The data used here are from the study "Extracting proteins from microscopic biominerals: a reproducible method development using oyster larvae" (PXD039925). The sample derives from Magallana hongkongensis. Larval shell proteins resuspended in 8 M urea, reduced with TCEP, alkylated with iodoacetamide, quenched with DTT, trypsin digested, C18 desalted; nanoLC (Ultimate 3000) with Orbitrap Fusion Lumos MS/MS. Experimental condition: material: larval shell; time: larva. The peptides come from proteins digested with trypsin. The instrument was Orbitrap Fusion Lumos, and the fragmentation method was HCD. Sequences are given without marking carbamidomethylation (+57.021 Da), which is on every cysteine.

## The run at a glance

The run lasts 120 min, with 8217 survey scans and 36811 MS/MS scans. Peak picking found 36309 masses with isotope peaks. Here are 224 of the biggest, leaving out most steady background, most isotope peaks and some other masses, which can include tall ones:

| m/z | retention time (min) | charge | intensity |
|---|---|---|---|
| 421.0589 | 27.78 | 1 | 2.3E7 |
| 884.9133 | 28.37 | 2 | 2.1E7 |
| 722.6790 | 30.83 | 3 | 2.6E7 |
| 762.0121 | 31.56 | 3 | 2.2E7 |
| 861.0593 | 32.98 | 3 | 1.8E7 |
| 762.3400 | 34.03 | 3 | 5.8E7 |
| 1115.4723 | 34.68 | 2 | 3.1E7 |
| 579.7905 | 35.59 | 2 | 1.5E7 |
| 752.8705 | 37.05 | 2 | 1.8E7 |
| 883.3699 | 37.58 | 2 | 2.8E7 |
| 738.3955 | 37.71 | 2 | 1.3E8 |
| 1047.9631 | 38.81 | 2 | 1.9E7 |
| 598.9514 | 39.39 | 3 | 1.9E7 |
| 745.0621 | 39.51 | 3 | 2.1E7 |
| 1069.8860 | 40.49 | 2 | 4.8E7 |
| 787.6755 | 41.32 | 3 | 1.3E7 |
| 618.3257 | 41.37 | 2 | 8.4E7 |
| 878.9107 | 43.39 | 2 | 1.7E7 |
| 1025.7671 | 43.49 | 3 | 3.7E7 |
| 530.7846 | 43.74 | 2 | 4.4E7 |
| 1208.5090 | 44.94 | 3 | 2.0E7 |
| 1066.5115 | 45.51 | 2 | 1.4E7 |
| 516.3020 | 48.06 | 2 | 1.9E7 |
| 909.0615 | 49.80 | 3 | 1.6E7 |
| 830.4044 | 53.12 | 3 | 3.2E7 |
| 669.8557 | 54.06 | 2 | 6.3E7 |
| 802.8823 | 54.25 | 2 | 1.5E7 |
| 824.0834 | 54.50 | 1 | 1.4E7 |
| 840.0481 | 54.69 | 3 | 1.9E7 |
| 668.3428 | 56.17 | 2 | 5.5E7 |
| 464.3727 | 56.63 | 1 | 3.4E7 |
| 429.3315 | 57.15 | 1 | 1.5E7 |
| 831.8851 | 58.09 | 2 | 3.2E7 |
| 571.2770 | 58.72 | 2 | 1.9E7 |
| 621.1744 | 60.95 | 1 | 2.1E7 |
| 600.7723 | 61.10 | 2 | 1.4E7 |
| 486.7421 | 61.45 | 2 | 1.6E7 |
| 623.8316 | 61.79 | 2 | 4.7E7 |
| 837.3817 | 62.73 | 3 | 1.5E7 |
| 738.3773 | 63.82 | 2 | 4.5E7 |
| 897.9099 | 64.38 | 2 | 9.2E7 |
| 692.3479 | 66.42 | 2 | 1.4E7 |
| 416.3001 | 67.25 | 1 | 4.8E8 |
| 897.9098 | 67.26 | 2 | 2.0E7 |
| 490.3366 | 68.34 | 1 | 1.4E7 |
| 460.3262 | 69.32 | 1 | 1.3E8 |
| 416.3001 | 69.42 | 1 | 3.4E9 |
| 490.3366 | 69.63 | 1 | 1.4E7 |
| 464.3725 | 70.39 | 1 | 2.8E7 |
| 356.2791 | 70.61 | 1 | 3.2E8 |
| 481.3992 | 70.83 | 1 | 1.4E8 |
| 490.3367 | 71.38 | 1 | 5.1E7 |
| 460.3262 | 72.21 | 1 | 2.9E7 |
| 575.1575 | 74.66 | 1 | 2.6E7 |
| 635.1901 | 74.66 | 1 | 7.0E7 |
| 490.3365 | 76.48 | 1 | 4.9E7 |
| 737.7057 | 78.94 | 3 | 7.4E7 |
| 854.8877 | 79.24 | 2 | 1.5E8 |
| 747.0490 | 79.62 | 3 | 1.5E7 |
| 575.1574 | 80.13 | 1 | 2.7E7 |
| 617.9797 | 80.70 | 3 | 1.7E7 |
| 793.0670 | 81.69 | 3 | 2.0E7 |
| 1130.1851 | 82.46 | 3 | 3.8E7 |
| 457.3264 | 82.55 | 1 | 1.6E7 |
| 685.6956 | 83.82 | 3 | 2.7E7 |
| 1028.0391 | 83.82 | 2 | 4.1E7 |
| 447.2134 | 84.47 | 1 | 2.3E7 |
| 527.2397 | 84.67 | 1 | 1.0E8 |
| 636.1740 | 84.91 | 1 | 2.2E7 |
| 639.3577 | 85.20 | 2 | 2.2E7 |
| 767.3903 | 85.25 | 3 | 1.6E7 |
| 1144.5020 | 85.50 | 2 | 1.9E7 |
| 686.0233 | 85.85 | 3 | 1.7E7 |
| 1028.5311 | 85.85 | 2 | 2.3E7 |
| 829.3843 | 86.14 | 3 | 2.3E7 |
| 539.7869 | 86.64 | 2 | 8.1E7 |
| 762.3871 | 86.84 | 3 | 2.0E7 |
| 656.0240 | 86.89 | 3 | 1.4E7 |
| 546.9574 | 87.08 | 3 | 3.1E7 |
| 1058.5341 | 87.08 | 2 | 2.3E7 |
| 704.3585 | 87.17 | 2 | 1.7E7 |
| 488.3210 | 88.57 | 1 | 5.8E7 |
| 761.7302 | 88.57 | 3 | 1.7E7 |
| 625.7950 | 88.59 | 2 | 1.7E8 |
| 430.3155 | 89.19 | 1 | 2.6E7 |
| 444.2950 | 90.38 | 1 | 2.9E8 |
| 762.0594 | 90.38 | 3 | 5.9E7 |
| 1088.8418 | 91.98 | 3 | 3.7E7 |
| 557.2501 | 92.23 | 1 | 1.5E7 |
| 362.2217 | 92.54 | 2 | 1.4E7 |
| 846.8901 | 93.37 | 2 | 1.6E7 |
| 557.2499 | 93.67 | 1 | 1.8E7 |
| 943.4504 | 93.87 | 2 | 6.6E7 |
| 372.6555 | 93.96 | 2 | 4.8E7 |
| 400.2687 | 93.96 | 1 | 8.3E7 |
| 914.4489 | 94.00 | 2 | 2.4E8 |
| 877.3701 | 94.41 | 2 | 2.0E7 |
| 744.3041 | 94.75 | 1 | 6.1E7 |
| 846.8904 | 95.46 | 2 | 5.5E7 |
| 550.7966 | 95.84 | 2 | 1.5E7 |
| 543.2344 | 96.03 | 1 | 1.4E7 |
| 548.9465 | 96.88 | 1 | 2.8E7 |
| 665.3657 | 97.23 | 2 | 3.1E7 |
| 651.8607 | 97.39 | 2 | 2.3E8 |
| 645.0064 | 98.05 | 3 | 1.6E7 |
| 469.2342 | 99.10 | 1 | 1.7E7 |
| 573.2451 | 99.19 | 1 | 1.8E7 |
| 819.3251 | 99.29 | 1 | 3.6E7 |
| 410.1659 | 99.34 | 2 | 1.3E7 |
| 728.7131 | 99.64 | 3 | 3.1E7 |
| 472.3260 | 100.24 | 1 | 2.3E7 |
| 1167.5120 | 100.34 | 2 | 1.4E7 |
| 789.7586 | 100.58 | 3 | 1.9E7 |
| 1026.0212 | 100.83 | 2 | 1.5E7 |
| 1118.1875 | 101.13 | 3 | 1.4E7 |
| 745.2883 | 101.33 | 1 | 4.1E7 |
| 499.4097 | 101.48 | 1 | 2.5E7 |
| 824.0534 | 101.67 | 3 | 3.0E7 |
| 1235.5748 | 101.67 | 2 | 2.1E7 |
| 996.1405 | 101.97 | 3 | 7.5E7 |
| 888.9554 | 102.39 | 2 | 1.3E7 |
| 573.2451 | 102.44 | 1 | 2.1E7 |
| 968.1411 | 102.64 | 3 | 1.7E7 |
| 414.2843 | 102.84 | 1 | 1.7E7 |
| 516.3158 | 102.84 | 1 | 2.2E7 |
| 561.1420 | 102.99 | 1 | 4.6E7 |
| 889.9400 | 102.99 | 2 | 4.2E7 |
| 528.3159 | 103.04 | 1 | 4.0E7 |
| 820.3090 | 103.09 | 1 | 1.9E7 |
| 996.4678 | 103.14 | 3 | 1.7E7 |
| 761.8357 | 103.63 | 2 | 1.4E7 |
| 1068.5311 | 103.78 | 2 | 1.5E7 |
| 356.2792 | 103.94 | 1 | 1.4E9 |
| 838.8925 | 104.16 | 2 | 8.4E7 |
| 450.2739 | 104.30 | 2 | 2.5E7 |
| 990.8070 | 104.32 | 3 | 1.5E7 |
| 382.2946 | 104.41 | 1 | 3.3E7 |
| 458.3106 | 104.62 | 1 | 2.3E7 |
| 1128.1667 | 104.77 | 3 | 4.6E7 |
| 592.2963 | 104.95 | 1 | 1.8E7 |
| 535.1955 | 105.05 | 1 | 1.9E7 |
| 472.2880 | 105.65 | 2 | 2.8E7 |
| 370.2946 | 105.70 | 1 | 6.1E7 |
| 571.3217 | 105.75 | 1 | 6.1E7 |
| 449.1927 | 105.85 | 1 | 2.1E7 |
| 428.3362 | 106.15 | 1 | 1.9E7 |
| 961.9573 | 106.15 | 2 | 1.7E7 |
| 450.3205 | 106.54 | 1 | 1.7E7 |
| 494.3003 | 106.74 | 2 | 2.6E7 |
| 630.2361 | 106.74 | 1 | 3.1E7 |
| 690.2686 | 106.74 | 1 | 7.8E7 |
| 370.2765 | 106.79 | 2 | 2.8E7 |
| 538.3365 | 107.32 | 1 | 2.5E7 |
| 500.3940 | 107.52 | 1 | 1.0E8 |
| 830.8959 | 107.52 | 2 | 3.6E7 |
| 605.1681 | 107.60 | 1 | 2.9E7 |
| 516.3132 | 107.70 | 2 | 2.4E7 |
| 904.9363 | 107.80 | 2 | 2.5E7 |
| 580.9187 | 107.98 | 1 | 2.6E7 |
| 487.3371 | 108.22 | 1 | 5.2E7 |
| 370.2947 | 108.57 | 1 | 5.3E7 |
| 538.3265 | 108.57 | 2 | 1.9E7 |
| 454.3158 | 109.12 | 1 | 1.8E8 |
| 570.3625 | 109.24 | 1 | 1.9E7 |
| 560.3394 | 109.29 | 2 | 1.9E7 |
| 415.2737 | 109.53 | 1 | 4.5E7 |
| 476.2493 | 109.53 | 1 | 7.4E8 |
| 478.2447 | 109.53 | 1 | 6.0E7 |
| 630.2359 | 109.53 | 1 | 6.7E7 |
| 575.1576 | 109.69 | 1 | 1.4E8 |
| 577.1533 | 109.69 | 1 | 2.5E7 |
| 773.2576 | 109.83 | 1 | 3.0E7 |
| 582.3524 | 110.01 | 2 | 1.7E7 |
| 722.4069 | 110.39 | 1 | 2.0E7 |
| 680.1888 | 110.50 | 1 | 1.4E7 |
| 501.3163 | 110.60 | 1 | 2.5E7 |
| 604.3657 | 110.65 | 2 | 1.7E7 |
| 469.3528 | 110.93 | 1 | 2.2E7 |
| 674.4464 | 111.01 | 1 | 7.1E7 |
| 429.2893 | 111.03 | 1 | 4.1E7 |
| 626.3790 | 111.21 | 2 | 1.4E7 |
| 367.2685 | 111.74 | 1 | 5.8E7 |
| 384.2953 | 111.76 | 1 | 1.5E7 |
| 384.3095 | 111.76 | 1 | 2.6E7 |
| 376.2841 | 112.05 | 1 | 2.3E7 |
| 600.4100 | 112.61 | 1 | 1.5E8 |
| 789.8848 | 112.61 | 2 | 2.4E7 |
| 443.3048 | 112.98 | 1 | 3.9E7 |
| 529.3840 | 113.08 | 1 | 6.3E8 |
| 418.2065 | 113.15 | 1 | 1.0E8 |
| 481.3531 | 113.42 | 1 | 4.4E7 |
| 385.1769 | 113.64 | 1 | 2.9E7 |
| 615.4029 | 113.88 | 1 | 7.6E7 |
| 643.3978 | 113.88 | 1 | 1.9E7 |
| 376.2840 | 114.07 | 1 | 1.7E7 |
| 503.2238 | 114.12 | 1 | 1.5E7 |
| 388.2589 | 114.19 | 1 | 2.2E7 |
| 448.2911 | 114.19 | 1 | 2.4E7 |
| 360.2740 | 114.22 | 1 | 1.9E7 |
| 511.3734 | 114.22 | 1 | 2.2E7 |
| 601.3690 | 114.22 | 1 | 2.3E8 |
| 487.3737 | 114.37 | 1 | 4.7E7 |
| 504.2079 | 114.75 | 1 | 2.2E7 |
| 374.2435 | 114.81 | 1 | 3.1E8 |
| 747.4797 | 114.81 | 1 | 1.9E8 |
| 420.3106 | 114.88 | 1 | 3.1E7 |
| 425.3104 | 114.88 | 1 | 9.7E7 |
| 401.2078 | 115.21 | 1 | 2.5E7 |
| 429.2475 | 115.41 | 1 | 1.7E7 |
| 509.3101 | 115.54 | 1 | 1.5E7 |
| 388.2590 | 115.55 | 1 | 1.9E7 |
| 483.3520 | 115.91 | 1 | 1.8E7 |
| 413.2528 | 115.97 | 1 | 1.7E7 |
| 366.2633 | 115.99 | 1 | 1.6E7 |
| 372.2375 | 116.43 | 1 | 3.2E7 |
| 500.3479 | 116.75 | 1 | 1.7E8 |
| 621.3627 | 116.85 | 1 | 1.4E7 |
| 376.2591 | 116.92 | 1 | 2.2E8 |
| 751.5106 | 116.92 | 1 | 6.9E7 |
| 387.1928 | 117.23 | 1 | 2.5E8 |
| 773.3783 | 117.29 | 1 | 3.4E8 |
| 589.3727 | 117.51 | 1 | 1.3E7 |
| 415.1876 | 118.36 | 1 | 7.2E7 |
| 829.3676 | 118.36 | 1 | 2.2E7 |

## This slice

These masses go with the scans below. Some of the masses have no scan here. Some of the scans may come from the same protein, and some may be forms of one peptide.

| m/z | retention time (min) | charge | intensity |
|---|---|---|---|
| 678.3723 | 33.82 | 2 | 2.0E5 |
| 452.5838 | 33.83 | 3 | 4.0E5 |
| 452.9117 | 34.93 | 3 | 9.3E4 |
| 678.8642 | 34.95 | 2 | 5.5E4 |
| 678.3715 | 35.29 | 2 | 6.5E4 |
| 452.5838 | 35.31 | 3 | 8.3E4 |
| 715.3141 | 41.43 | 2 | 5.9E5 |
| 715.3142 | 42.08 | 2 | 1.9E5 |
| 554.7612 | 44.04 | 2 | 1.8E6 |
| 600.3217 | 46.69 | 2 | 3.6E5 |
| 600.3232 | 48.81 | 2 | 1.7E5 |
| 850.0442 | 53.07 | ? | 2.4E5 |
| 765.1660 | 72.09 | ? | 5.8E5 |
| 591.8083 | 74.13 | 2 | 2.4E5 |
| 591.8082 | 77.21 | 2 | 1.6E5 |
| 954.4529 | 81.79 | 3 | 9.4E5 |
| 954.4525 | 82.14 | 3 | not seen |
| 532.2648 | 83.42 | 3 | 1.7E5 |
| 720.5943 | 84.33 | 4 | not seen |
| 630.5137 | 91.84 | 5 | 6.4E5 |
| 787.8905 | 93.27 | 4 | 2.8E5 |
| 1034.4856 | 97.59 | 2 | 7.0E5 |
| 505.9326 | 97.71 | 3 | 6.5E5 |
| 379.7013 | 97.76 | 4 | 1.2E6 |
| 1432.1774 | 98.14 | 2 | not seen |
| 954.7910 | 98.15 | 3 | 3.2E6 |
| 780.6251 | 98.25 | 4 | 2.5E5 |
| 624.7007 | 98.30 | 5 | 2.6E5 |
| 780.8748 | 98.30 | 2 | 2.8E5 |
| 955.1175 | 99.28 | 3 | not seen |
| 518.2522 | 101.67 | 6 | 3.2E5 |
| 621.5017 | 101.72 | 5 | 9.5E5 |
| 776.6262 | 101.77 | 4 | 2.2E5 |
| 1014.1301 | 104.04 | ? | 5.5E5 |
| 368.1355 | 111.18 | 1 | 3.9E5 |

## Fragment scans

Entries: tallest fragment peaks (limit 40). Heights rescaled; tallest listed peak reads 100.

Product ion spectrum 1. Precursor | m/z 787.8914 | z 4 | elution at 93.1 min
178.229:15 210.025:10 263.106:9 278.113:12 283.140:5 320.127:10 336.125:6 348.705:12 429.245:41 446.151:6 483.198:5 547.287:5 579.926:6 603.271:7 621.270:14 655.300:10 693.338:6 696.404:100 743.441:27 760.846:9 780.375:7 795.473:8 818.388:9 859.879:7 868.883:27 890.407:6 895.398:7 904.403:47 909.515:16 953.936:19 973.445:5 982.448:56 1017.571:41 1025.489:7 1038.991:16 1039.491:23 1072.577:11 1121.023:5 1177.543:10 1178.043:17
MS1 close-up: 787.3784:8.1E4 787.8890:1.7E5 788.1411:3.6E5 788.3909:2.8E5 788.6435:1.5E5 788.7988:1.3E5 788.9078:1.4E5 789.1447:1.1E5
Candidate: IRNN(deam)GHSPHFETESEAVGLYNVPGLPGQK
Estimated probability: 0.75
Could also be: IRN(deam)NGHSPHFETESEAVGLYNVPGLPGQK (prob. 0.15)
Ions assigned for the leading candidate:
- 429.25: y4
- 696.40: y7 +PGL
- 348.71: y7^2
- 795.47: y8 +V
- 909.52: y9 +N
- 1072.58: y10 +Y
- 693.34: b6
- 780.38: b7 +S
- 760.85: b13^2
- 868.88: b15^2 +SE
- 904.40: b16^2 +A
- 603.27: b16^3
- 953.94: b17^2 +V
- 982.45: b18^2 +G
- 655.30: b18^3
- 1038.99: b19^2 +L
- 1177.54: b21^2 +YN
- 818.39: b22^3 +V
- 859.88: b15-H2O^2
- 895.40: b16-H2O^2
- 973.45: b18-H2O^2
- 278.11: int YN
- 283.14: int PGQ
- 1039.49: b19^2 iso1
- 1178.04: b21^2 iso1

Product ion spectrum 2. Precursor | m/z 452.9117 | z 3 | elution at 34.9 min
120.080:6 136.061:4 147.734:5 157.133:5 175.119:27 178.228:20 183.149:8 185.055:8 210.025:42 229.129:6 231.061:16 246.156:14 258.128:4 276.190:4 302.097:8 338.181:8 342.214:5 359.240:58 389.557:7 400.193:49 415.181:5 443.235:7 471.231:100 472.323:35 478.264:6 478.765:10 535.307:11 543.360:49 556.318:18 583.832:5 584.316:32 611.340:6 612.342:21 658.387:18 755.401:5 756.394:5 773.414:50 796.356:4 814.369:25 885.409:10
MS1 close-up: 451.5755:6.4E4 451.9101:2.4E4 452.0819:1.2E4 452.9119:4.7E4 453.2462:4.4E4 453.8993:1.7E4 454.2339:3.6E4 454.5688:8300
Candidate: RQDAIN(deam)DAILAR
Estimated probability: 0.99
Ions assigned:
- 175.12: y1 +R
- 246.16: y2 +A
- 359.24: y3 +L
- 472.32: y4 +I
- 543.36: y5 +A
- 658.39: y6 +D
- 773.41: y7 +N(deam)
- 400.19: b3 +RQD
- 471.23: b4 +A
- 584.32: b5 +I
- 814.37: b7 +N(deam)D
- 885.41: b8 +A
- 229.13: y2-NH3
- 342.21: y3-NH3
- 755.40: y7-H2O
- 756.39: y7-NH3
- 796.36: b7-H2O
- 443.24: a4
- 556.32: a5
- 231.06: int N(deam)D
- 302.10: int N(deam)DA
- 415.18: int DAIN(deam)

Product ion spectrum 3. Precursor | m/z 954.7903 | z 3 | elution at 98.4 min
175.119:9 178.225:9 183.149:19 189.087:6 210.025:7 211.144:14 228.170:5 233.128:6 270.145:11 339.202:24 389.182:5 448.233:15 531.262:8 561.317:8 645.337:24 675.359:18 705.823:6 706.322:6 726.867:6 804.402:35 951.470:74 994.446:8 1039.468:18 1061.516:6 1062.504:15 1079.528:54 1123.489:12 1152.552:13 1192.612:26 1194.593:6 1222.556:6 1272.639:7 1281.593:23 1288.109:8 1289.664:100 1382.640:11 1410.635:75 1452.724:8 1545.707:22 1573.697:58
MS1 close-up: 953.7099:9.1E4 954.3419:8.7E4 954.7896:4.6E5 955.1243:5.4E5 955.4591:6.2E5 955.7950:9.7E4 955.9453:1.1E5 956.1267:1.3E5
Candidate: TSVSTYREDLEEYPLQFENLCLR
Estimated probability: 0.99
Ions assigned:
- 175.12: y1 +R
- 448.23: y3 +CL
- 561.32: y4 +L
- 675.36: y5 +N
- 804.40: y6 +E
- 951.47: y7 +F
- 1079.53: y8 +Q
- 1192.61: y9 +L
- 1289.66: y10 +P
- 645.34: y10^2
- 1452.72: y11 +Y
- 726.87: y11^2
- 189.09: b2 +TS
- 1039.47: b9
- 1152.55: b10 +L
- 1281.59: b11 +E
- 1410.64: b12 +E
- 705.82: b12^2
- 1573.70: b13 +Y
- 1061.52: y8-H2O
- 1062.50: y8-NH3
- 531.26: y8-H2O^2
- 1272.64: y10-NH3
- 270.15: b3-H2O
- 1382.64: a12
- 1545.71: a13
- 183.15: int PL-CO
- 211.14: int PL
- 339.20: int PLQ
- 706.32: b12^2 iso1

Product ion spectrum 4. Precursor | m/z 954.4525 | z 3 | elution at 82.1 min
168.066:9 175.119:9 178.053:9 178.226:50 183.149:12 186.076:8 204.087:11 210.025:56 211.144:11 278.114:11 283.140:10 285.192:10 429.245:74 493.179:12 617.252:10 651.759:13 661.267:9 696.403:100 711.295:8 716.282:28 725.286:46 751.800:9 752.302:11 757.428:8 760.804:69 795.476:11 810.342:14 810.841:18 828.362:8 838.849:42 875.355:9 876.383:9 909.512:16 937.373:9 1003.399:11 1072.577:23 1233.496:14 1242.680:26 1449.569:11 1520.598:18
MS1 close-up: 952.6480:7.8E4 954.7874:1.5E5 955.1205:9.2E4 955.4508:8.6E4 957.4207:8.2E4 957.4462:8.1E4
Candidate: N(-nh3)NGHSPHFETESEAVGLYNVPGLPGQK
Estimated probability: 0.20
Could also be: NN(-nh3)GHSPHFETESEAVGLYNVPGLPGQK (prob. 0.20)
Ions assigned for the leading candidate:
- 429.25: y4
- 696.40: y7 +PGL
- 795.48: y8 +V
- 909.51: y9 +N
- 1072.58: y10 +Y
- 1242.68: y12 +GL
- 493.18: b5
- 1003.40: b9
- 1233.50: b11 +TE
- 617.25: b11^2
- 1449.57: b13 +SE
- 725.29: b13^2
- 1520.60: b14 +A
- 760.80: b14^2
- 810.34: b15^2 +V
- 838.85: b16^2 +G
- 651.76: b12-H2O^2
- 716.28: b13-H2O^2
- 751.80: b14-H2O^2
- 752.30: b14-NH3^2
- 183.15: int LP-CO
- 211.14: int LP
- 278.11: int YN
- 283.14: int PGQ
- 810.84: b15^2 iso1

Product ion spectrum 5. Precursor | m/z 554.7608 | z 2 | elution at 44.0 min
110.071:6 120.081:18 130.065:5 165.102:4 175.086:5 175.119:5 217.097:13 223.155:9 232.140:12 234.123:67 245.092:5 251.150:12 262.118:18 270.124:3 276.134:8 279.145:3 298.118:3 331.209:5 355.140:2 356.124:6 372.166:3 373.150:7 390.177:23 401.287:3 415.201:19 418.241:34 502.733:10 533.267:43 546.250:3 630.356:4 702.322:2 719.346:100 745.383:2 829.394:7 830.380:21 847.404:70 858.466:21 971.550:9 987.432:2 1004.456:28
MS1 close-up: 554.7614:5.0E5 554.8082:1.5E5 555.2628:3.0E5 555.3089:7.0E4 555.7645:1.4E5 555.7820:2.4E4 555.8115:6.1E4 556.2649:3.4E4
Candidate: NFQWDSVGR
Estimated probability: 0.99
Ions assigned:
- 175.12: y1 +R
- 232.14: y2 +G
- 331.21: y3 +V
- 418.24: y4 +S
- 533.27: y5 +D
- 719.35: y6 +W
- 847.40: y7 +Q
- 262.12: b2 +NF
- 390.18: b3 +Q
- 702.32: y6-NH3
- 829.39: y7-H2O
- 830.38: y7-NH3
- 415.20: y7-H2O^2
- 245.09: b2-NH3
- 372.17: b3-H2O
- 373.15: b3-NH3
- 234.12: a2
- 546.25: precursor-NH3^2
- 276.13: int FQ
- 120.08: immonium F
Likely also present: HLLDNDLIR [z=2] - b2 251.15, y3 401.29, y5 630.36, y6 745.38, y7 858.47, y8 971.55

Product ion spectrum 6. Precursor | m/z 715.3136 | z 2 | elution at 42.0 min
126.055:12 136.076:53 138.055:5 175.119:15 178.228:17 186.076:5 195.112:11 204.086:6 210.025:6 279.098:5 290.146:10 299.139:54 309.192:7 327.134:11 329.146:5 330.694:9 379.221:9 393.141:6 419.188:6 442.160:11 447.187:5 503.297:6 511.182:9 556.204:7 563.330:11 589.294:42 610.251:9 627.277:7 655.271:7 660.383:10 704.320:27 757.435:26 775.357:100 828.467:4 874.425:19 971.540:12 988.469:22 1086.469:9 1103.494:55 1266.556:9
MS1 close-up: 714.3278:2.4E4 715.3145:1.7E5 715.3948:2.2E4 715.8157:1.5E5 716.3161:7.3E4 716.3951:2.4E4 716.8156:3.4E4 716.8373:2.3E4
Candidate: YYN(deam)NIADGLDDR
Estimated probability: 0.99
Ions assigned:
- 175.12: y1 +R
- 290.15: y2 +D
- 874.43: y8
- 988.47: y9 +N
- 1103.49: y10 +N(deam)
- 1266.56: y11 +Y
- 327.13: b2 +YY
- 442.16: b3 +N(deam)
- 556.20: b4 +N
- 1086.47: y10-NH3
- 299.14: a2
- 279.10: int YN(deam)
- 393.14: int YN(deam)N
- 136.08: immonium Y

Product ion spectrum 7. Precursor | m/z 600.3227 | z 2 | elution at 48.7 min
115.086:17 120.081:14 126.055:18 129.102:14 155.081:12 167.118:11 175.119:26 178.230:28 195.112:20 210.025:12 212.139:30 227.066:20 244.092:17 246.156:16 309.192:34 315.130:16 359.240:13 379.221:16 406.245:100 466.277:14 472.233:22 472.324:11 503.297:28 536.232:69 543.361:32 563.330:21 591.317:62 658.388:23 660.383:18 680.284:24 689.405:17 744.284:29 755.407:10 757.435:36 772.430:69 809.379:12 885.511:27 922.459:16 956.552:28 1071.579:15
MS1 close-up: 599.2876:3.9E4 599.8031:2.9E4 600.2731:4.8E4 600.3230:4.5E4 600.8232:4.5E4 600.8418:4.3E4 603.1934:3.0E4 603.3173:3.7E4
Relative to scan 2, this peptide measures about 157.08 Da lighter. Shared peaks include scan 2's y1, y2, y3, y4, y5 and y6.
Candidate: QDAINDAILAR
Estimated probability: 0.99
Ions assigned:
- 175.12: y1 +R
- 246.16: y2 +A
- 359.24: y3 +L
- 472.32: y4 +I
- 543.36: y5 +A
- 658.39: y6 +D
- 772.43: y7 +N
- 885.51: y8 +I
- 956.55: y9 +A
- 1071.58: y10 +D
- 244.09: b2 +QD
- 315.13: b3 +A
- 755.41: y7-NH3
- 227.07: b2-NH3
- 591.32: precursor-H2O^2

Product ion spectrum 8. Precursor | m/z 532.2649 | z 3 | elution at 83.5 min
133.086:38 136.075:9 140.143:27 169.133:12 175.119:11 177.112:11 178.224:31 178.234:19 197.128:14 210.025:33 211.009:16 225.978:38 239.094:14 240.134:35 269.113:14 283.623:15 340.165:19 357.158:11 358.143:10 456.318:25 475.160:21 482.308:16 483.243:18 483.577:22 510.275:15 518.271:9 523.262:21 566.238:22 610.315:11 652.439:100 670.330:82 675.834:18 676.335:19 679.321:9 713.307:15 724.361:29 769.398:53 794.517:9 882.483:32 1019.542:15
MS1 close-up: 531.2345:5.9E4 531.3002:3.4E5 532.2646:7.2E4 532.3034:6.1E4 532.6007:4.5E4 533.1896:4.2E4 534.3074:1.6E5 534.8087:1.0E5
Candidate: FPMEAHLVFYNAR
Estimated probability: 0.99
Ions assigned:
- 175.12: y1 +R
- 523.26: y4 +YNA
- 670.33: y5 +F
- 769.40: y6 +V
- 882.48: y7 +L
- 1019.54: y8 +H
- 510.28: y8^2
- 610.32: y10^2 +EA
- 675.83: y11^2 +M
- 724.36: y12^2 +P
- 483.24: y12^3
- 713.31: b6
- 357.16: b6^2
- 358.14: int PME
- 566.24: int PMEAH
- 679.32: int PMEAHL
- 136.08: immonium Y
- 483.58: y12^3 iso1
- 676.34: y11^2 iso1

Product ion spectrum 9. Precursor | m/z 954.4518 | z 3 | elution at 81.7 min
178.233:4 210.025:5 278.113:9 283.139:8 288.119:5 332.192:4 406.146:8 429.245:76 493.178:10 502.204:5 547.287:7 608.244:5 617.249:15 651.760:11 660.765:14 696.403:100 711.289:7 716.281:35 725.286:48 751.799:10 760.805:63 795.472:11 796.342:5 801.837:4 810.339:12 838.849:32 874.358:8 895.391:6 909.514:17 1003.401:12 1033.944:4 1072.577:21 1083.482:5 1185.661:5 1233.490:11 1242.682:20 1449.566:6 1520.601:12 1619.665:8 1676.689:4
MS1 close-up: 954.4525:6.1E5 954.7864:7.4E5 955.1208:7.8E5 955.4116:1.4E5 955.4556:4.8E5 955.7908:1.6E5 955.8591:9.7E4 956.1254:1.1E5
Candidate: N(-nh3)NGHSPHFETESEAVGLYNVPGLPGQK
Estimated probability: 0.35
Could also be: NN(-nh3)GHSPHFETESEAVGLYNVPGLPGQK (prob. 0.35)
Ions assigned for the leading candidate:
- 332.19: y3 +GQK
- 429.25: y4 +P
- 696.40: y7 +PGL
- 795.47: y8 +V
- 909.51: y9 +N
- 1072.58: y10 +Y
- 1185.66: y11 +L
- 1242.68: y12 +G
- 406.15: b4
- 493.18: b5 +S
- 874.36: b8 +PHF
- 1003.40: b9 +E
- 502.20: b9^2
- 1233.49: b11 +TE
- 617.25: b11^2
- 660.77: b12^2 +S
- 1449.57: b13 +E
- 725.29: b13^2
- 1520.60: b14 +A
- 760.81: b14^2
- 1619.67: b15 +V
- 810.34: b15^2
- 1676.69: b16 +G
- 838.85: b16^2
- 895.39: b17^2 +L
- 1033.94: b19^2 +YN
- 1083.48: b20^2 +V
- 608.24: b11-H2O^2
- 651.76: b12-H2O^2
- 716.28: b13-H2O^2
- 751.80: b14-H2O^2
- 278.11: int YN
- 283.14: int PGQ
- 288.12: int SEA

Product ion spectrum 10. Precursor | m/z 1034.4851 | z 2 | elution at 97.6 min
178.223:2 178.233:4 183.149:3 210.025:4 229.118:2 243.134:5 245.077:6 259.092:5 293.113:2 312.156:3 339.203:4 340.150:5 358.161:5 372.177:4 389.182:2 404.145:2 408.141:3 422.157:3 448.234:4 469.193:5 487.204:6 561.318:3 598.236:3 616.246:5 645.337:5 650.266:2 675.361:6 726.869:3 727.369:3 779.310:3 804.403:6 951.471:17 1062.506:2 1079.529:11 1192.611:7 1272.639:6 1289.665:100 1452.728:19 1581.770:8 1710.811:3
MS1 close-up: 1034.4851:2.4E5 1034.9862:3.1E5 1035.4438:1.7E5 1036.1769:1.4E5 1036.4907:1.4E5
Against scan 3, this peptide measures about 794.39 Da lighter. The peaks in common include that scan's y6, y7, y8, y9, y10, y10^2, y11 and y11^2. Shifted by that mass: that scan's b9 to 245.08 (b2 here), b10 to 358.16 (b3 here), b11 to 487.20 (b4 here), b12 to 616.25 (b5 here), b13 to 779.31 (b6 here).
Candidate: EDLEEYPLQFENLCLR
Estimated probability: 0.99
Ions assigned:
- 448.23: y3 +CLR
- 561.32: y4 +L
- 675.36: y5 +N
- 804.40: y6 +E
- 951.47: y7 +F
- 1079.53: y8 +Q
- 1192.61: y9 +L
- 1289.67: y10 +P
- 645.34: y10^2
- 1452.73: y11 +Y
- 726.87: y11^2
- 1581.77: y12 +E
- 1710.81: y13 +E
- 245.08: b2 +ED
- 358.16: b3 +L
- 487.20: b4 +E
- 616.25: b5 +E
- 779.31: b6 +Y
- 1062.51: y8-NH3
- 1272.64: y10-NH3
- 340.15: b3-H2O
- 469.19: b4-H2O
- 598.24: b5-H2O
- 229.12: int DL
- 243.13: int LE
- 259.09: int EE
- 293.11: int EY
- 339.20: int PLQ
- 372.18: int LEE
- 404.15: int EEY-H2O
- 422.16: int EEY
- 727.37: y11^2 iso1

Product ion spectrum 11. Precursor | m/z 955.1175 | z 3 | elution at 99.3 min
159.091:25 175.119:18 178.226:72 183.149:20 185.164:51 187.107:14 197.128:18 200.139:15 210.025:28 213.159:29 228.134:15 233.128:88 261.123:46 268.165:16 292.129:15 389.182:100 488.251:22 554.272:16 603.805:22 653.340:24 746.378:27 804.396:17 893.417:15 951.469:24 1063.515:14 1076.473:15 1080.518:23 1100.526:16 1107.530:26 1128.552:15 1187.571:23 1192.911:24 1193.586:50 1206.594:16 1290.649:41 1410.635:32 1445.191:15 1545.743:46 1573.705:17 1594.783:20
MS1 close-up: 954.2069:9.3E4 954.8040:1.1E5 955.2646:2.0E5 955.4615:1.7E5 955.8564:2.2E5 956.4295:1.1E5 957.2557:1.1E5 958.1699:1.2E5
Compared with scan 3, the neutral mass is about 0.98 Da heavier. Recurring here: that scan's b12, b13, y1, y6 and y7. Moved by the same mass: that scan's y8 to 1080.52, y9 to 1193.59, y10 to 1290.65.
Candidate: TSVSTYREDLEEYPLQ(deam)FENLCLR
Estimated probability: 0.90
Ions assigned:
- 175.12: y1 +R
- 804.40: y6
- 951.47: y7 +F
- 1080.52: y8 +Q(deam)
- 1193.59: y9 +L
- 1290.65: y10 +P
- 1410.64: b12
- 1573.71: b13 +Y

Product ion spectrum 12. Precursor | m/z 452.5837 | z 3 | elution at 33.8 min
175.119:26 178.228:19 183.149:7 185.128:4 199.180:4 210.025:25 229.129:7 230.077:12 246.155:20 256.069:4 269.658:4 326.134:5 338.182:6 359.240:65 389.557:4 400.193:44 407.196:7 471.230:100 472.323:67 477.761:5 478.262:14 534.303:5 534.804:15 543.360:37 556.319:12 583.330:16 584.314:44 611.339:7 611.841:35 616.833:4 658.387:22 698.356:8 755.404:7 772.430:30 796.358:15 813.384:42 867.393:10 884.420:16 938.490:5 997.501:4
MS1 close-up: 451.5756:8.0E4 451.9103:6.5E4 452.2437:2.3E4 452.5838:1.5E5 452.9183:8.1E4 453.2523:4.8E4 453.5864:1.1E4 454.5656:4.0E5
Against scan 2, this peptide measures about 0.98 Da lighter. The peaks in common include scan 2's b4, b5, y1, y2, y3, y4, y5 and y6. Moved by the same mass: scan 2's b7 to 813.38, b8 to 884.42, y7 to 772.43.
Candidate: RQDAINDAILAR
Estimated probability: 0.99
Ions assigned:
- 175.12: y1 +R
- 246.16: y2 +A
- 359.24: y3 +L
- 472.32: y4 +I
- 543.36: y5 +A
- 658.39: y6 +D
- 772.43: y7 +N
- 400.19: b3 +RQD
- 471.23: b4 +A
- 584.31: b5 +I
- 698.36: b6 +N
- 813.38: b7 +D
- 407.20: b7^2
- 884.42: b8 +A
- 997.50: b9 +I
- 229.13: y2-NH3
- 755.40: y7-NH3
- 796.36: b7-NH3
- 867.39: b8-NH3
- 556.32: a5
- 185.13: int AI
- 230.08: int ND

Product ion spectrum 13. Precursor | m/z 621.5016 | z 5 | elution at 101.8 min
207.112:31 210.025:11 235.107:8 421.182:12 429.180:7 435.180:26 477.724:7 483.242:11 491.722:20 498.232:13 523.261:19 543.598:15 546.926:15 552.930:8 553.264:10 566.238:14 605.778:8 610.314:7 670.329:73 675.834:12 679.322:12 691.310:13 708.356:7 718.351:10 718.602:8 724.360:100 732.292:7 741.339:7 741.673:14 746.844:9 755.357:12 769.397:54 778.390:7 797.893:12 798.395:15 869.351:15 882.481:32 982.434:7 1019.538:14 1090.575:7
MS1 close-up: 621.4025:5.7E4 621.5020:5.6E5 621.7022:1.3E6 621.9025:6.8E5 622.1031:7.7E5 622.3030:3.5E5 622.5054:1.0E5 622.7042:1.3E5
Relative to scan 8, the neutral mass is about 1508.70 Da heavier. The peaks in common include scan 8's y5, y6, y7, y8, y10^2, y11^2, y12^2 and y12^3.
Candidate: SFSHGSEHLIDGNKFPMEAHLVFYNAR
Estimated probability: 0.99
Ions assigned:
- 523.26: y4
- 670.33: y5 +F
- 769.40: y6 +V
- 882.48: y7 +L
- 1019.54: y8 +H
- 1090.58: y9 +A
- 610.31: y10^2 +E
- 675.83: y11^2 +M
- 724.36: y12^2 +P
- 483.24: y12^3
- 797.89: y13^2 +F
- 235.11: b2 +SF
- 732.29: b7
- 869.35: b8 +H
- 435.18: b8^2
- 982.43: b9 +L
- 491.72: b9^2
- 605.78: b11^2 +ID
- 691.31: b13^2 +GN
- 755.36: b14^2 +K
- 552.93: b15^3 +F
- 741.34: b20^3
- 746.84: b14-NH3^2
- 207.11: a2
- 429.18: int PMEA
- 566.24: int PMEAH
- 679.32: int PMEAHL
- 553.26: b15^3 iso1
- 741.67: b20^3 iso1
- 798.40: y13^2 iso1

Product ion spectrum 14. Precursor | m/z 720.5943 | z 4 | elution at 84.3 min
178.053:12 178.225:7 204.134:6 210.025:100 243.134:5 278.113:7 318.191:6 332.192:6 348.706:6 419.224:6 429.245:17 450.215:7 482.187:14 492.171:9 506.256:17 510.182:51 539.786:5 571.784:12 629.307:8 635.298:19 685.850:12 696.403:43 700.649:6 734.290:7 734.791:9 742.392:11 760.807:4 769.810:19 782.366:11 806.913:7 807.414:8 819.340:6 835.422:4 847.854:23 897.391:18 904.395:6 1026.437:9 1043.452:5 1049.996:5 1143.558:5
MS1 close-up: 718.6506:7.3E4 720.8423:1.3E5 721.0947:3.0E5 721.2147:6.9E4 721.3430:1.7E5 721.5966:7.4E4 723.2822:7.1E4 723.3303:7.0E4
Candidate: NN(deam)GHSPHFETESEAVGLYNVPGLPGQK
Estimated probability: 0.70
Could also be: N(deam)NGHSPHFETESEAVGLYNVPGLPGQK (prob. 0.15)
Ions assigned for the leading candidate:
- 332.19: y3 +GQK
- 429.25: y4 +P
- 696.40: y7 +PGL
- 348.71: y7^2
- 734.29: b13^2
- 769.81: b14^2 +A
- 819.34: b15^2 +V
- 847.85: b16^2 +G
- 904.40: b17^2 +L
- 760.81: b14-H2O^2
- 734.79: b13^2 iso1

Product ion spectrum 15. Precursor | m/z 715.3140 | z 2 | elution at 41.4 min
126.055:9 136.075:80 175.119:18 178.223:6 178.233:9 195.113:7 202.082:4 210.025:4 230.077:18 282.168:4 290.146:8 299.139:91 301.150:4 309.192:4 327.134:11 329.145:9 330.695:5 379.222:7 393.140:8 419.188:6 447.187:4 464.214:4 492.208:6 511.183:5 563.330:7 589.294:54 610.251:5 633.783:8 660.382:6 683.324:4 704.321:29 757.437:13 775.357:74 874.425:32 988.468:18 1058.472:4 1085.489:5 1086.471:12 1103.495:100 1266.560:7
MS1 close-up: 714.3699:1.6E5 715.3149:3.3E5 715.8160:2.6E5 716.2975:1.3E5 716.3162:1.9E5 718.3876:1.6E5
Same precursor as scan 6. The peaks in common include scan 6's b2, y1, y2, y8, y9, y10 and y11.
Candidate: YYN(deam)NIADGLDDR
Estimated probability: 0.98
Ions assigned:
- 175.12: y1 +R
- 290.15: y2 +D
- 874.43: y8
- 988.47: y9 +N
- 1103.50: y10 +N(deam)
- 1266.56: y11 +Y
- 633.78: y11^2
- 327.13: b2 +YY
- 1085.49: y10-H2O
- 1086.47: y10-NH3
- 299.14: a2
- 202.08: int N(deam)N-CO
- 230.08: int N(deam)N
- 393.14: int YN(deam)N
- 136.08: immonium Y

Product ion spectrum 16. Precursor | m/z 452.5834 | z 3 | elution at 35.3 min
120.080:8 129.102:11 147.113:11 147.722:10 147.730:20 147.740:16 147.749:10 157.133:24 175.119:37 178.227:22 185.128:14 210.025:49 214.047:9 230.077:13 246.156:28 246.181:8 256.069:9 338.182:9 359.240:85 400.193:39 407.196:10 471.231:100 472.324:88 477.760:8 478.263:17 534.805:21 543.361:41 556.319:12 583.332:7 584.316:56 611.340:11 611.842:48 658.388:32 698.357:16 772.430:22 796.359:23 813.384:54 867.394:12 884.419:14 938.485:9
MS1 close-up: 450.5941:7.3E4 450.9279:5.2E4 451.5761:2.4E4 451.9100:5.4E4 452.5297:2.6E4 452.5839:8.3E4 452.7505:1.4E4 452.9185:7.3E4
Same precursor as scan 12, but 2 min later. Shared peaks include that scan's b8, y1, y2, y3, y4, y5, y6 and y7.
Candidate: RQDAINDAILAR
Estimated probability: 0.99
Ions assigned:
- 175.12: y1 +R
- 246.16: y2 +A
- 359.24: y3 +L
- 472.32: y4 +I
- 543.36: y5 +A
- 658.39: y6 +D
- 772.43: y7 +N
- 400.19: b3 +RQD
- 471.23: b4 +A
- 584.32: b5 +I
- 698.36: b6 +N
- 813.38: b7 +D
- 407.20: b7^2
- 884.42: b8 +A
- 796.36: b7-NH3
- 867.39: b8-NH3
- 556.32: a5
- 157.13: int AI-CO
- 185.13: int AI
- 230.08: int ND

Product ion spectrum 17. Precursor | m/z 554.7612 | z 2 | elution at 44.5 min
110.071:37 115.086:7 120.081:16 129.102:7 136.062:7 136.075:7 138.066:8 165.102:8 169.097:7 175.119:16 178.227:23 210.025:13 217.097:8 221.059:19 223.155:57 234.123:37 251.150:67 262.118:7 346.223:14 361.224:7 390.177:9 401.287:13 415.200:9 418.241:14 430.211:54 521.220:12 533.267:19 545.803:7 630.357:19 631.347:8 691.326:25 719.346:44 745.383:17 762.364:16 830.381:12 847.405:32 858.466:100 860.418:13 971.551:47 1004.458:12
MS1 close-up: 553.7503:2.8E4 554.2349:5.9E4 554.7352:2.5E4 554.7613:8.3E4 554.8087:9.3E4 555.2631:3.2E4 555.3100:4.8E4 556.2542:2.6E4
The same precursor as scan 5 and at about the same time. Recurring here: scan 5's b2, b3, y1, y4, y5, y6 and y7.
Candidate: NFQWDSVGR
Estimated probability: 0.99
Ions assigned:
- 175.12: y1 +R
- 418.24: y4 +SVG
- 533.27: y5 +D
- 719.35: y6 +W
- 847.41: y7 +Q
- 262.12: b2 +NF
- 390.18: b3 +Q
- 830.38: y7-NH3
- 415.20: y7-H2O^2
- 234.12: a2
- 120.08: immonium F
Likely also present: HLLDNDLIR [z=2] - b2 251.15, y3 401.29, y5 630.36, y6 745.38, y7 858.47, y8 971.55

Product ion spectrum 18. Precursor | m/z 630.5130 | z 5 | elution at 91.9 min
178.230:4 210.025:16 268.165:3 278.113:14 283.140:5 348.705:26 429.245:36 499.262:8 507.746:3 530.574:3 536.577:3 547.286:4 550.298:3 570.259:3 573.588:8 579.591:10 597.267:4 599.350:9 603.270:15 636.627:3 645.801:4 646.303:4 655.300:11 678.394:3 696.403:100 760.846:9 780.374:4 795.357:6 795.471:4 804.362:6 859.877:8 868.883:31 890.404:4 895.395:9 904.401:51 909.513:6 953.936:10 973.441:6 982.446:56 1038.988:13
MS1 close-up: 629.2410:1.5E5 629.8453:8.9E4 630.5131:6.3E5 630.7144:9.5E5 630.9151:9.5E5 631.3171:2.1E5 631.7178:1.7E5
Candidate: IRNN(deam)GHSPHFETESEAVGLYNVPGLPGQK
Estimated probability: 0.85
Could also be: IRN(deam)NGHSPHFETESEAVGLYNVPGLPGQK (prob. 0.10)
Ions assigned for the leading candidate:
- 429.25: y4
- 599.35: y6 +GL
- 696.40: y7 +P
- 348.71: y7^2
- 795.47: y8 +V
- 909.51: y9 +N
- 499.26: b4
- 780.37: b7 +GHS
- 507.75: b9^2 +PH
- 645.80: b11^2 +FE
- 760.85: b13^2 +TE
- 804.36: b14^2 +S
- 536.58: b14^3
- 868.88: b15^2 +E
- 579.59: b15^3
- 904.40: b16^2 +A
- 603.27: b16^3
- 953.94: b17^2 +V
- 982.45: b18^2 +G
- 655.30: b18^3
- 1038.99: b19^2 +L
- 795.36: b14-H2O^2
- 859.88: b15-H2O^2
- 895.40: b16-H2O^2
- 973.44: b18-H2O^2
- 268.17: int PGL
- 278.11: int YN
- 283.14: int PGQ
- 550.30: int PGLPGQ
- 646.30: b11^2 iso1

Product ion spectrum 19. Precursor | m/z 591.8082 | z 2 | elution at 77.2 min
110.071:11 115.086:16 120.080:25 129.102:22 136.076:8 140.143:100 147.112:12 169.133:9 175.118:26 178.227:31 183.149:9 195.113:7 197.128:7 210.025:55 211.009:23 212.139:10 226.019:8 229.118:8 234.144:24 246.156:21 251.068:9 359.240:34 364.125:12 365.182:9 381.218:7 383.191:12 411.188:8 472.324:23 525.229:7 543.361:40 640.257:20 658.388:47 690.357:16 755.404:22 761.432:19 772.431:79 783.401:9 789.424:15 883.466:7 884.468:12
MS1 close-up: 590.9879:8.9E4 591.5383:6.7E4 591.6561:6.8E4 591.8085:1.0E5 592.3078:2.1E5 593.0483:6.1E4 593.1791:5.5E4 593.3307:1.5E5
Compared with scan 7, this peptide measures about 17.03 Da lighter. The peaks in common include that scan's y1, y2, y3, y4, y5, y6 and y7.
Candidate: (pyro)-QDAINDAILAR
Estimated probability: 0.99
Ions assigned:
- 175.12: y1 +R
- 246.16: y2 +A
- 359.24: y3 +L
- 472.32: y4 +I
- 543.36: y5 +A
- 658.39: y6 +D
- 772.43: y7 +N
- 411.19: b4
- 525.23: b5 +N
- 640.26: b6 +D
- 755.40: y7-NH3
- 383.19: a4

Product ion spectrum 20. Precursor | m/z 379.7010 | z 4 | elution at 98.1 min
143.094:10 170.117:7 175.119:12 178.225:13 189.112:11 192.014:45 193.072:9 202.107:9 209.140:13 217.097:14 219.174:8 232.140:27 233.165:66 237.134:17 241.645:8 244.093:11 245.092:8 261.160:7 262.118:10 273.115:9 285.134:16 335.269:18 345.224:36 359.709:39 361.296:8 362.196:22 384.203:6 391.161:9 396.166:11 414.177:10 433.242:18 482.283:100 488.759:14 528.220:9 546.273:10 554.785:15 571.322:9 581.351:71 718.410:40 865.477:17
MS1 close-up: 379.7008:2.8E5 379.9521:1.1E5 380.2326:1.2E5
Candidate: FIFNEFHVHLGR
Estimated probability: 0.99
Ions assigned:
- 175.12: y1 +R
- 232.14: y2 +G
- 345.22: y3 +L
- 482.28: y4 +H
- 241.65: y4^2
- 581.35: y5 +V
- 718.41: y6 +H
- 359.71: y6^2
- 865.48: y7 +F
- 433.24: y7^2
- 554.79: y9^2 +NE
- 261.16: b2 +FI
- 488.76: y8-H2O^2
- 546.27: y9-NH3^2
- 233.17: a2
- 209.14: int HV-CO
- 237.13: int HV
- 244.09: int NE
- 262.12: int FN
- 285.13: int FH
- 384.20: int FHV
- 391.16: int FNE
- 396.17: int EFH-H2O
- 414.18: int EFH
- 528.22: int NEFH

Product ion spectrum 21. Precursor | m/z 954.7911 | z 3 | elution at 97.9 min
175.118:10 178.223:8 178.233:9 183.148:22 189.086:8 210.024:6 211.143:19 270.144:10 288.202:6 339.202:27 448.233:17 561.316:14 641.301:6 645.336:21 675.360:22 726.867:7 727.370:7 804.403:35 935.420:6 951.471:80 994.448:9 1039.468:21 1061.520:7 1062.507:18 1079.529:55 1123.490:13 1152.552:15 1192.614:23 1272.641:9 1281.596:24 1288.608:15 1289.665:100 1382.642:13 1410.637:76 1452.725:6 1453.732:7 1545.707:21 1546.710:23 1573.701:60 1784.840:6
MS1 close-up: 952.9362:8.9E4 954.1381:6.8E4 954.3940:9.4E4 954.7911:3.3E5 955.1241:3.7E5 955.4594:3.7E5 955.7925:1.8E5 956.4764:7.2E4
Same precursor as scan 3 and at about the same time. Shared peaks include scan 3's y6, y7, y8, y9, y10, y10^2, y11 and y11^2.
Candidate: TSVSTYREDLEEYPLQFENLCLR
Estimated probability: 0.99
Ions assigned:
- 175.12: y1 +R
- 288.20: y2 +L
- 448.23: y3 +C
- 561.32: y4 +L
- 675.36: y5 +N
- 804.40: y6 +E
- 951.47: y7 +F
- 1079.53: y8 +Q
- 1192.61: y9 +L
- 1289.67: y10 +P
- 645.34: y10^2
- 1452.73: y11 +Y
- 726.87: y11^2
- 189.09: b2 +TS
- 1039.47: b9
- 1152.55: b10 +L
- 1281.60: b11 +E
- 641.30: b11^2
- 1410.64: b12 +E
- 1573.70: b13 +Y
- 1061.52: y8-H2O
- 1062.51: y8-NH3
- 1272.64: y10-NH3
- 270.14: b3-H2O
- 1382.64: a12
- 1545.71: a13
- 183.15: int PL-CO
- 211.14: int PL
- 339.20: int PLQ
- 727.37: y11^2 iso1
- 1453.73: y11 iso1
- 1546.71: a13 iso1

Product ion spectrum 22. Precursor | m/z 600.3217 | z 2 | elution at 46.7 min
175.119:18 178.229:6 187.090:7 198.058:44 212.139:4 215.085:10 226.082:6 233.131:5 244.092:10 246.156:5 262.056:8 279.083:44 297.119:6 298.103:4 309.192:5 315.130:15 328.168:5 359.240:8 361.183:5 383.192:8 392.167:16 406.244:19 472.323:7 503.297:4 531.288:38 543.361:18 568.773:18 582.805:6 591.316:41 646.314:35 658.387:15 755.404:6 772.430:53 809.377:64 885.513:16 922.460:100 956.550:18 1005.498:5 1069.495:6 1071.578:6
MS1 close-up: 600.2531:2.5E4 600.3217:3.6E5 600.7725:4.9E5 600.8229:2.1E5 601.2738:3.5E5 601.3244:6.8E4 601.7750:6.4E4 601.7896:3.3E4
The same precursor as scan 7, but 2 min earlier. The peaks in common include scan 7's y3, y4, y5, y6, y7, y8, y9 and y10.
Candidate: QDAINDAILAR
Estimated probability: 0.99
Ions assigned:
- 175.12: y1 +R
- 246.16: y2 +A
- 359.24: y3 +L
- 472.32: y4 +I
- 543.36: y5 +A
- 658.39: y6 +D
- 772.43: y7 +N
- 885.51: y8 +I
- 956.55: y9 +A
- 1071.58: y10 +D
- 244.09: b2 +QD
- 315.13: b3 +A
- 755.40: y7-NH3
- 226.08: b2-H2O
- 297.12: b3-H2O
- 298.10: b3-NH3
- 591.32: precursor-H2O^2
Likely also present: MM(ox)LYDGLADR [z=2] - b2 279.08, y3 361.18, b3 392.17, y5 531.29, y6 646.31, y7 809.38, y8 922.46, y9 1069.50

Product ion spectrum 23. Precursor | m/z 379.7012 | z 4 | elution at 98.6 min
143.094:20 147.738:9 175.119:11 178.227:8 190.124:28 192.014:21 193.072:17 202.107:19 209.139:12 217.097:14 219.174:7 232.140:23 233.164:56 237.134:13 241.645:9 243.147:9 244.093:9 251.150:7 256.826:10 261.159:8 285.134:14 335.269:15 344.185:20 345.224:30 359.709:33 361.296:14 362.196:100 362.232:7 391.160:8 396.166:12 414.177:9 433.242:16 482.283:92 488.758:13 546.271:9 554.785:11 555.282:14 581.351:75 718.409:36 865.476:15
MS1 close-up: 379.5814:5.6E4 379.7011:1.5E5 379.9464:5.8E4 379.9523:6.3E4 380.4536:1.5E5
Same precursor as scan 20 and at about the same time. The peaks in common include that scan's y4, y4^2, y5, y6, y6^2, y7, y7^2 and y9^2.
Candidate: FIFNEFHVHLGR
Estimated probability: 0.99
Ions assigned:
- 175.12: y1 +R
- 232.14: y2 +G
- 345.22: y3 +L
- 482.28: y4 +H
- 241.65: y4^2
- 581.35: y5 +V
- 718.41: y6 +H
- 359.71: y6^2
- 865.48: y7 +F
- 433.24: y7^2
- 554.79: y9^2 +NE
- 261.16: b2 +FI
- 488.76: y8-H2O^2
- 546.27: y9-NH3^2
- 243.15: b2-H2O
- 233.16: a2
- 209.14: int HV-CO
- 237.13: int HV
- 244.09: int NE
- 251.15: int HL
- 285.13: int FH
- 391.16: int FNE
- 396.17: int EFH-H2O
- 414.18: int EFH
- 555.28: y9^2 iso1

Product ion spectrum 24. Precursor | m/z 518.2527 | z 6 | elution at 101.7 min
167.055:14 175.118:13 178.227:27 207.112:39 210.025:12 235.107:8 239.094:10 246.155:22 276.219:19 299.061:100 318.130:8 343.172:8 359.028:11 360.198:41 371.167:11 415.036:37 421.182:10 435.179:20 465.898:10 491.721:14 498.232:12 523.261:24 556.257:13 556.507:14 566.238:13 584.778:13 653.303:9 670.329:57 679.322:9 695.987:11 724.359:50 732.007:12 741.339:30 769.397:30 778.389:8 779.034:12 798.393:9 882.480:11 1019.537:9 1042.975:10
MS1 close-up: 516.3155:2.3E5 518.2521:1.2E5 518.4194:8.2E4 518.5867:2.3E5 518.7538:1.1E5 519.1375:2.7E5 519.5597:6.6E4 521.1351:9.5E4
Candidate: SFSHGSEHLIDGNKFPMEAHLVFYNAR picked at isotope +1
Estimated probability: 0.90
Ions assigned:
- 175.12: y1 +R
- 246.16: y2 +A
- 360.20: y3 +N
- 523.26: y4 +Y
- 670.33: y5 +F
- 769.40: y6 +V
- 882.48: y7 +L
- 1019.54: y8 +H
- 724.36: y12^2
- 235.11: b2 +SF
- 435.18: b8^2
- 491.72: b9^2 +L
- 1042.98: b19^2
- 741.34: b20^3 +H
- 779.03: b21^3 +L
- 343.17: y3-NH3
- 653.30: y5-NH3
- 207.11: a2
- 566.24: int PMEAH
- 679.32: int PMEAHL

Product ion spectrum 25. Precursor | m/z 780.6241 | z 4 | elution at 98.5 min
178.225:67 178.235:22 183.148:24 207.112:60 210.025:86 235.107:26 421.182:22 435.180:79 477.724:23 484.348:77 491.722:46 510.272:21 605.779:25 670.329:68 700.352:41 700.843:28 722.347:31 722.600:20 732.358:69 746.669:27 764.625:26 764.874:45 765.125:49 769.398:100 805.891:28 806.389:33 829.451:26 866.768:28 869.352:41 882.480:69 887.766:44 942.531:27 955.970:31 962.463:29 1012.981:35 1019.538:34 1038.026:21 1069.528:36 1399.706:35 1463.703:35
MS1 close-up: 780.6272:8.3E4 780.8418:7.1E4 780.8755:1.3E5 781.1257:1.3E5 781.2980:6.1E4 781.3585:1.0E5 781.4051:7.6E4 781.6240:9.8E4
Relative to scan 13, this peptide measures about 16.00 Da heavier. The peaks in common include that scan's b8, b8^2, b9^2, b11^2, y5, y6, y7 and y8. Moved by the same mass, divided by the ion's charge: that scan's b20^3 to 746.67, y12^2 to 732.36, y13^2 to 805.89.
Candidate: SFSHGSEHLIDGNKFPM(ox)EAHLVFYNAR
Estimated probability: 0.90
Ions assigned:
- 670.33: y5
- 769.40: y6 +V
- 882.48: y7 +L
- 1019.54: y8 +H
- 510.27: y8^2
- 1463.70: y12
- 732.36: y12^2
- 805.89: y13^2 +F
- 1012.98: y17^2
- 1069.53: y18^2 +I
- 887.77: y23^3
- 962.46: y25^3 +SH
- 235.11: b2 +SF
- 869.35: b8
- 435.18: b8^2
- 491.72: b9^2 +L
- 605.78: b11^2 +ID
- 746.67: b20^3
- 1399.71: y12-CH4SO
- 207.11: a2
- 764.63: precursor-CH4SO^4
- 764.87: precursor-CH4SO^4 iso1
- 765.13: precursor-CH4SO^4 iso2
- 806.39: y13^2 iso1

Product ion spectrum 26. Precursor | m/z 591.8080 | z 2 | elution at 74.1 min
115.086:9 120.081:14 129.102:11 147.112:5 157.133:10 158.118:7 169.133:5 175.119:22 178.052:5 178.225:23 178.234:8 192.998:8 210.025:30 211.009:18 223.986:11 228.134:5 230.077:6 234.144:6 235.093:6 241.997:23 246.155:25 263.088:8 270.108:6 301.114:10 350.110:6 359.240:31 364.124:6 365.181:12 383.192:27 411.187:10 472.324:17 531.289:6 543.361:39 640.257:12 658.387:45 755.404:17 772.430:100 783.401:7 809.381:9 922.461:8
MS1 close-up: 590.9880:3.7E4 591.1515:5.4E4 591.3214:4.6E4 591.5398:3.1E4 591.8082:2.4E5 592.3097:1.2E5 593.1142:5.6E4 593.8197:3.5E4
The same precursor as scan 19, but 3 min earlier. The peaks in common include scan 19's b6, y1, y2, y3, y4, y5, y6 and y7.
Candidate: (pyro)-QDAINDAILAR
Estimated probability: 0.99
Ions assigned:
- 175.12: y1 +R
- 246.16: y2 +A
- 359.24: y3 +L
- 472.32: y4 +I
- 543.36: y5 +A
- 658.39: y6 +D
- 772.43: y7 +N
- 411.19: b4
- 640.26: b6 +ND
- 755.40: y7-NH3
- 270.11: a3
- 383.19: a4
- 228.13: int IN
- 230.08: int ND
- 301.11: int NDA

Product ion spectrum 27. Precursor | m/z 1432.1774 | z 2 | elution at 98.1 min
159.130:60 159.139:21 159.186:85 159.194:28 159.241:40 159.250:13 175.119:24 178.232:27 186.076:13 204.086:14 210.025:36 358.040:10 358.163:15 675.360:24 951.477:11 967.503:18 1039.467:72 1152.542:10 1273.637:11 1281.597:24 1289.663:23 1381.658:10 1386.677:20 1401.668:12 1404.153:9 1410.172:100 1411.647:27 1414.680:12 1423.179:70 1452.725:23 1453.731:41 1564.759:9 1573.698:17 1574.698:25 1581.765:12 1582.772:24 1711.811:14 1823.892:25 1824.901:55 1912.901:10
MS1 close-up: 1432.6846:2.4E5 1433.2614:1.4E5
Same neutral mass as scan 11, at another charge. Recurring here: scan 11's b13, y1 and y7.
Candidate: TSVSTYREDLEEYPLQ(deam)FENLCLR
Estimated probability: 0.50
Ions assigned:
- 175.12: y1 +R
- 675.36: y5
- 951.48: y7 +FE
- 1453.73: y11
- 1582.77: y12 +E
- 1711.81: y13 +E
- 1824.90: y14 +L
- 1381.66: y22^2
- 1039.47: b9
- 1152.54: b10 +L
- 1281.60: b11 +E
- 1573.70: b13 +EY
- 1912.90: b16 +PLQ(deam)
- 1273.64: y10-NH3
- 1564.76: y12-H2O
- 1423.18: precursor-H2O^2
- 358.16: int EDL
- 1574.70: b13 iso1

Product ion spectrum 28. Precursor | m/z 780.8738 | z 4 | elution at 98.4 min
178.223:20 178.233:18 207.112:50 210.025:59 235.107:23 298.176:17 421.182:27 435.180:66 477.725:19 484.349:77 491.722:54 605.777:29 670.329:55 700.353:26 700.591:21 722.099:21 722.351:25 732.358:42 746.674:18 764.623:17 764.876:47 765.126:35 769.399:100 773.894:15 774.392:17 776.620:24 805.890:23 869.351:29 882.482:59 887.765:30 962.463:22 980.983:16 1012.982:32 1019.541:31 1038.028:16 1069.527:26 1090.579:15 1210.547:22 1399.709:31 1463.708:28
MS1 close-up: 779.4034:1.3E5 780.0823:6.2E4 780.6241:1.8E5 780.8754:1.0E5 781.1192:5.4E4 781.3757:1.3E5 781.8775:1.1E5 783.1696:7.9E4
Candidate: SFSHGSEHLIDGNKFPM(ox)EAHLVFYNAR picked at isotope +1
Estimated probability: 0.99
Ions assigned:
- 670.33: y5
- 769.40: y6 +V
- 882.48: y7 +L
- 1019.54: y8 +H
- 1090.58: y9 +A
- 1463.71: y12 +PM(ox)E
- 732.36: y12^2
- 805.89: y13^2 +F
- 1012.98: y17^2
- 1069.53: y18^2 +I
- 887.77: y23^3
- 962.46: y25^3 +SH
- 722.10: y25^4
- 235.11: b2 +SF
- 869.35: b8
- 435.18: b8^2
- 491.72: b9^2 +L
- 1210.55: b11 +ID
- 605.78: b11^2
- 746.67: b20^3
- 1399.71: y12-CH4SO
- 773.89: y13-CH4SO^2
- 980.98: y17-CH4SO^2
- 207.11: a2
- 764.62: precursor-CH4SO^4
- 722.35: y25^4 iso1
- 764.88: precursor-CH4SO^4 iso1
- 765.13: precursor-CH4SO^4 iso2
- 774.39: y13-CH4SO^2 iso1

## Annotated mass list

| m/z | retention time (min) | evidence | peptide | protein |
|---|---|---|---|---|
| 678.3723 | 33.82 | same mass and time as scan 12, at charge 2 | RQDAINDAILAR | Uncharacterized protein (K1PP25) |
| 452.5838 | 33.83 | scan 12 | RQDAINDAILAR | Uncharacterized protein (K1PP25) |
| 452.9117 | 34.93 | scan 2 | RQDAIN(deam)DAILAR | Uncharacterized protein (K1PP25) |
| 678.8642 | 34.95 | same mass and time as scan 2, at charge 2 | RQDAIN(deam)DAILAR | Uncharacterized protein (K1PP25) |
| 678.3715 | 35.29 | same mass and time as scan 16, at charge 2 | RQDAINDAILAR | Uncharacterized protein (K1PP25) |
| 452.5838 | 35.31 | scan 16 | RQDAINDAILAR | Uncharacterized protein (K1PP25) |
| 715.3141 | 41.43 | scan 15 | YYN(deam)NIADGLDDR | Carbonic anhydrase (K1QM00) |
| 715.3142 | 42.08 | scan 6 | YYN(deam)NIADGLDDR | Carbonic anhydrase (K1QM00) |
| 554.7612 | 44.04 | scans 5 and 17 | NFQWDSVGR | a variant or close relative of Carbonic anhydrase (K1QM00) |
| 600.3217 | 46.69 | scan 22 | QDAINDAILAR | Uncharacterized protein (K1PP25) |
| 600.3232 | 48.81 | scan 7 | QDAINDAILAR | Uncharacterized protein (K1PP25) |
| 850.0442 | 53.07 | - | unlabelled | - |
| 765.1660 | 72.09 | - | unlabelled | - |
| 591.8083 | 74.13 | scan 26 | (pyro)-QDAINDAILAR | Uncharacterized protein (K1PP25) |
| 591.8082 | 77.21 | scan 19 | (pyro)-QDAINDAILAR | Uncharacterized protein (K1PP25) |
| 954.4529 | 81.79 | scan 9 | N(-nh3)NGHSPHFETESEAVGLYNVPGLPGQK (only a guess) | Carbonic anhydrase (K1QM00), if the peptide is right |
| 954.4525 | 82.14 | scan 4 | N(-nh3)NGHSPHFETESEAVGLYNVPGLPGQK (only a guess) | Carbonic anhydrase (K1QM00), if the peptide is right |
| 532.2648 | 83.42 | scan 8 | FPMEAHLVFYNAR | Carbonic anhydrase (K1QM00) |
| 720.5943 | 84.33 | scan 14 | NN(deam)GHSPHFETESEAVGLYNVPGLPGQK (site uncertain) | Carbonic anhydrase (K1QM00) |
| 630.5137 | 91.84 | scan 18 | IRNN(deam)GHSPHFETESEAVGLYNVPGLPGQK (site uncertain) | Carbonic anhydrase (K1QM00) |
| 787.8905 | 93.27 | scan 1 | IRNN(deam)GHSPHFETESEAVGLYNVPGLPGQK (site uncertain) | Carbonic anhydrase (K1QM00) |
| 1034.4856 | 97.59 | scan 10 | EDLEEYPLQFENLCLR | Carbonic anhydrase (K1QM00) |
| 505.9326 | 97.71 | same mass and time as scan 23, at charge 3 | FIFNEFHVHLGR | Carbonic anhydrase (K1QM00) |
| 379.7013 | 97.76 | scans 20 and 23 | FIFNEFHVHLGR | Carbonic anhydrase (K1QM00) |
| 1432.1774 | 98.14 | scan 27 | TSVSTYREDLEEYPLQ(deam)FENLCLR (uncertain) | Carbonic anhydrase (K1QM00), if the peptide is right |
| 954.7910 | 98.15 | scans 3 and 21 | TSVSTYREDLEEYPLQFENLCLR | Carbonic anhydrase (K1QM00) |
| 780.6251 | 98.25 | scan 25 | SFSHGSEHLIDGNKFPM(ox)EAHLVFYNAR | Carbonic anhydrase (K1QM00) |
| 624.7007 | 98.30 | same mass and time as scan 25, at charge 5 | SFSHGSEHLIDGNKFPM(ox)EAHLVFYNAR | Carbonic anhydrase (K1QM00) |
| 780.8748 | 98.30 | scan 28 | SFSHGSEHLIDGNKFPM(ox)EAHLVFYNAR picked at isotope +1 | Carbonic anhydrase (K1QM00) |
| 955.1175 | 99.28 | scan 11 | TSVSTYREDLEEYPLQ(deam)FENLCLR | Carbonic anhydrase (K1QM00) |
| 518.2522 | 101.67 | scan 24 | SFSHGSEHLIDGNKFPMEAHLVFYNAR picked at isotope +1 | Carbonic anhydrase (K1QM00) |
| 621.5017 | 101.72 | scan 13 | SFSHGSEHLIDGNKFPMEAHLVFYNAR | Carbonic anhydrase (K1QM00) |
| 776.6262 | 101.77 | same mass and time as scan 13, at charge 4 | SFSHGSEHLIDGNKFPMEAHLVFYNAR | Carbonic anhydrase (K1QM00) |
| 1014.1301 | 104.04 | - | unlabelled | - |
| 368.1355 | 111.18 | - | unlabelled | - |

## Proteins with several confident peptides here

- Scans 1, 3, 5, 6, 8, 10, 11, 13, 14, 15, 17, 18, 20, 21, 23, 24, 25 and 28: 9 peptides of Carbonic anhydrase (CGI_10001795, K1QM00, Magallana gigas) or of its close relatives. Scans 4, 9 and 27 may belong here too.
- Scans 2, 7, 12, 16, 19, 22 and 26: 2 peptides of Uncharacterized protein (CGI_10013302, K1PP25, Magallana gigas). These scans cover residues 51-62 of its 122 residues.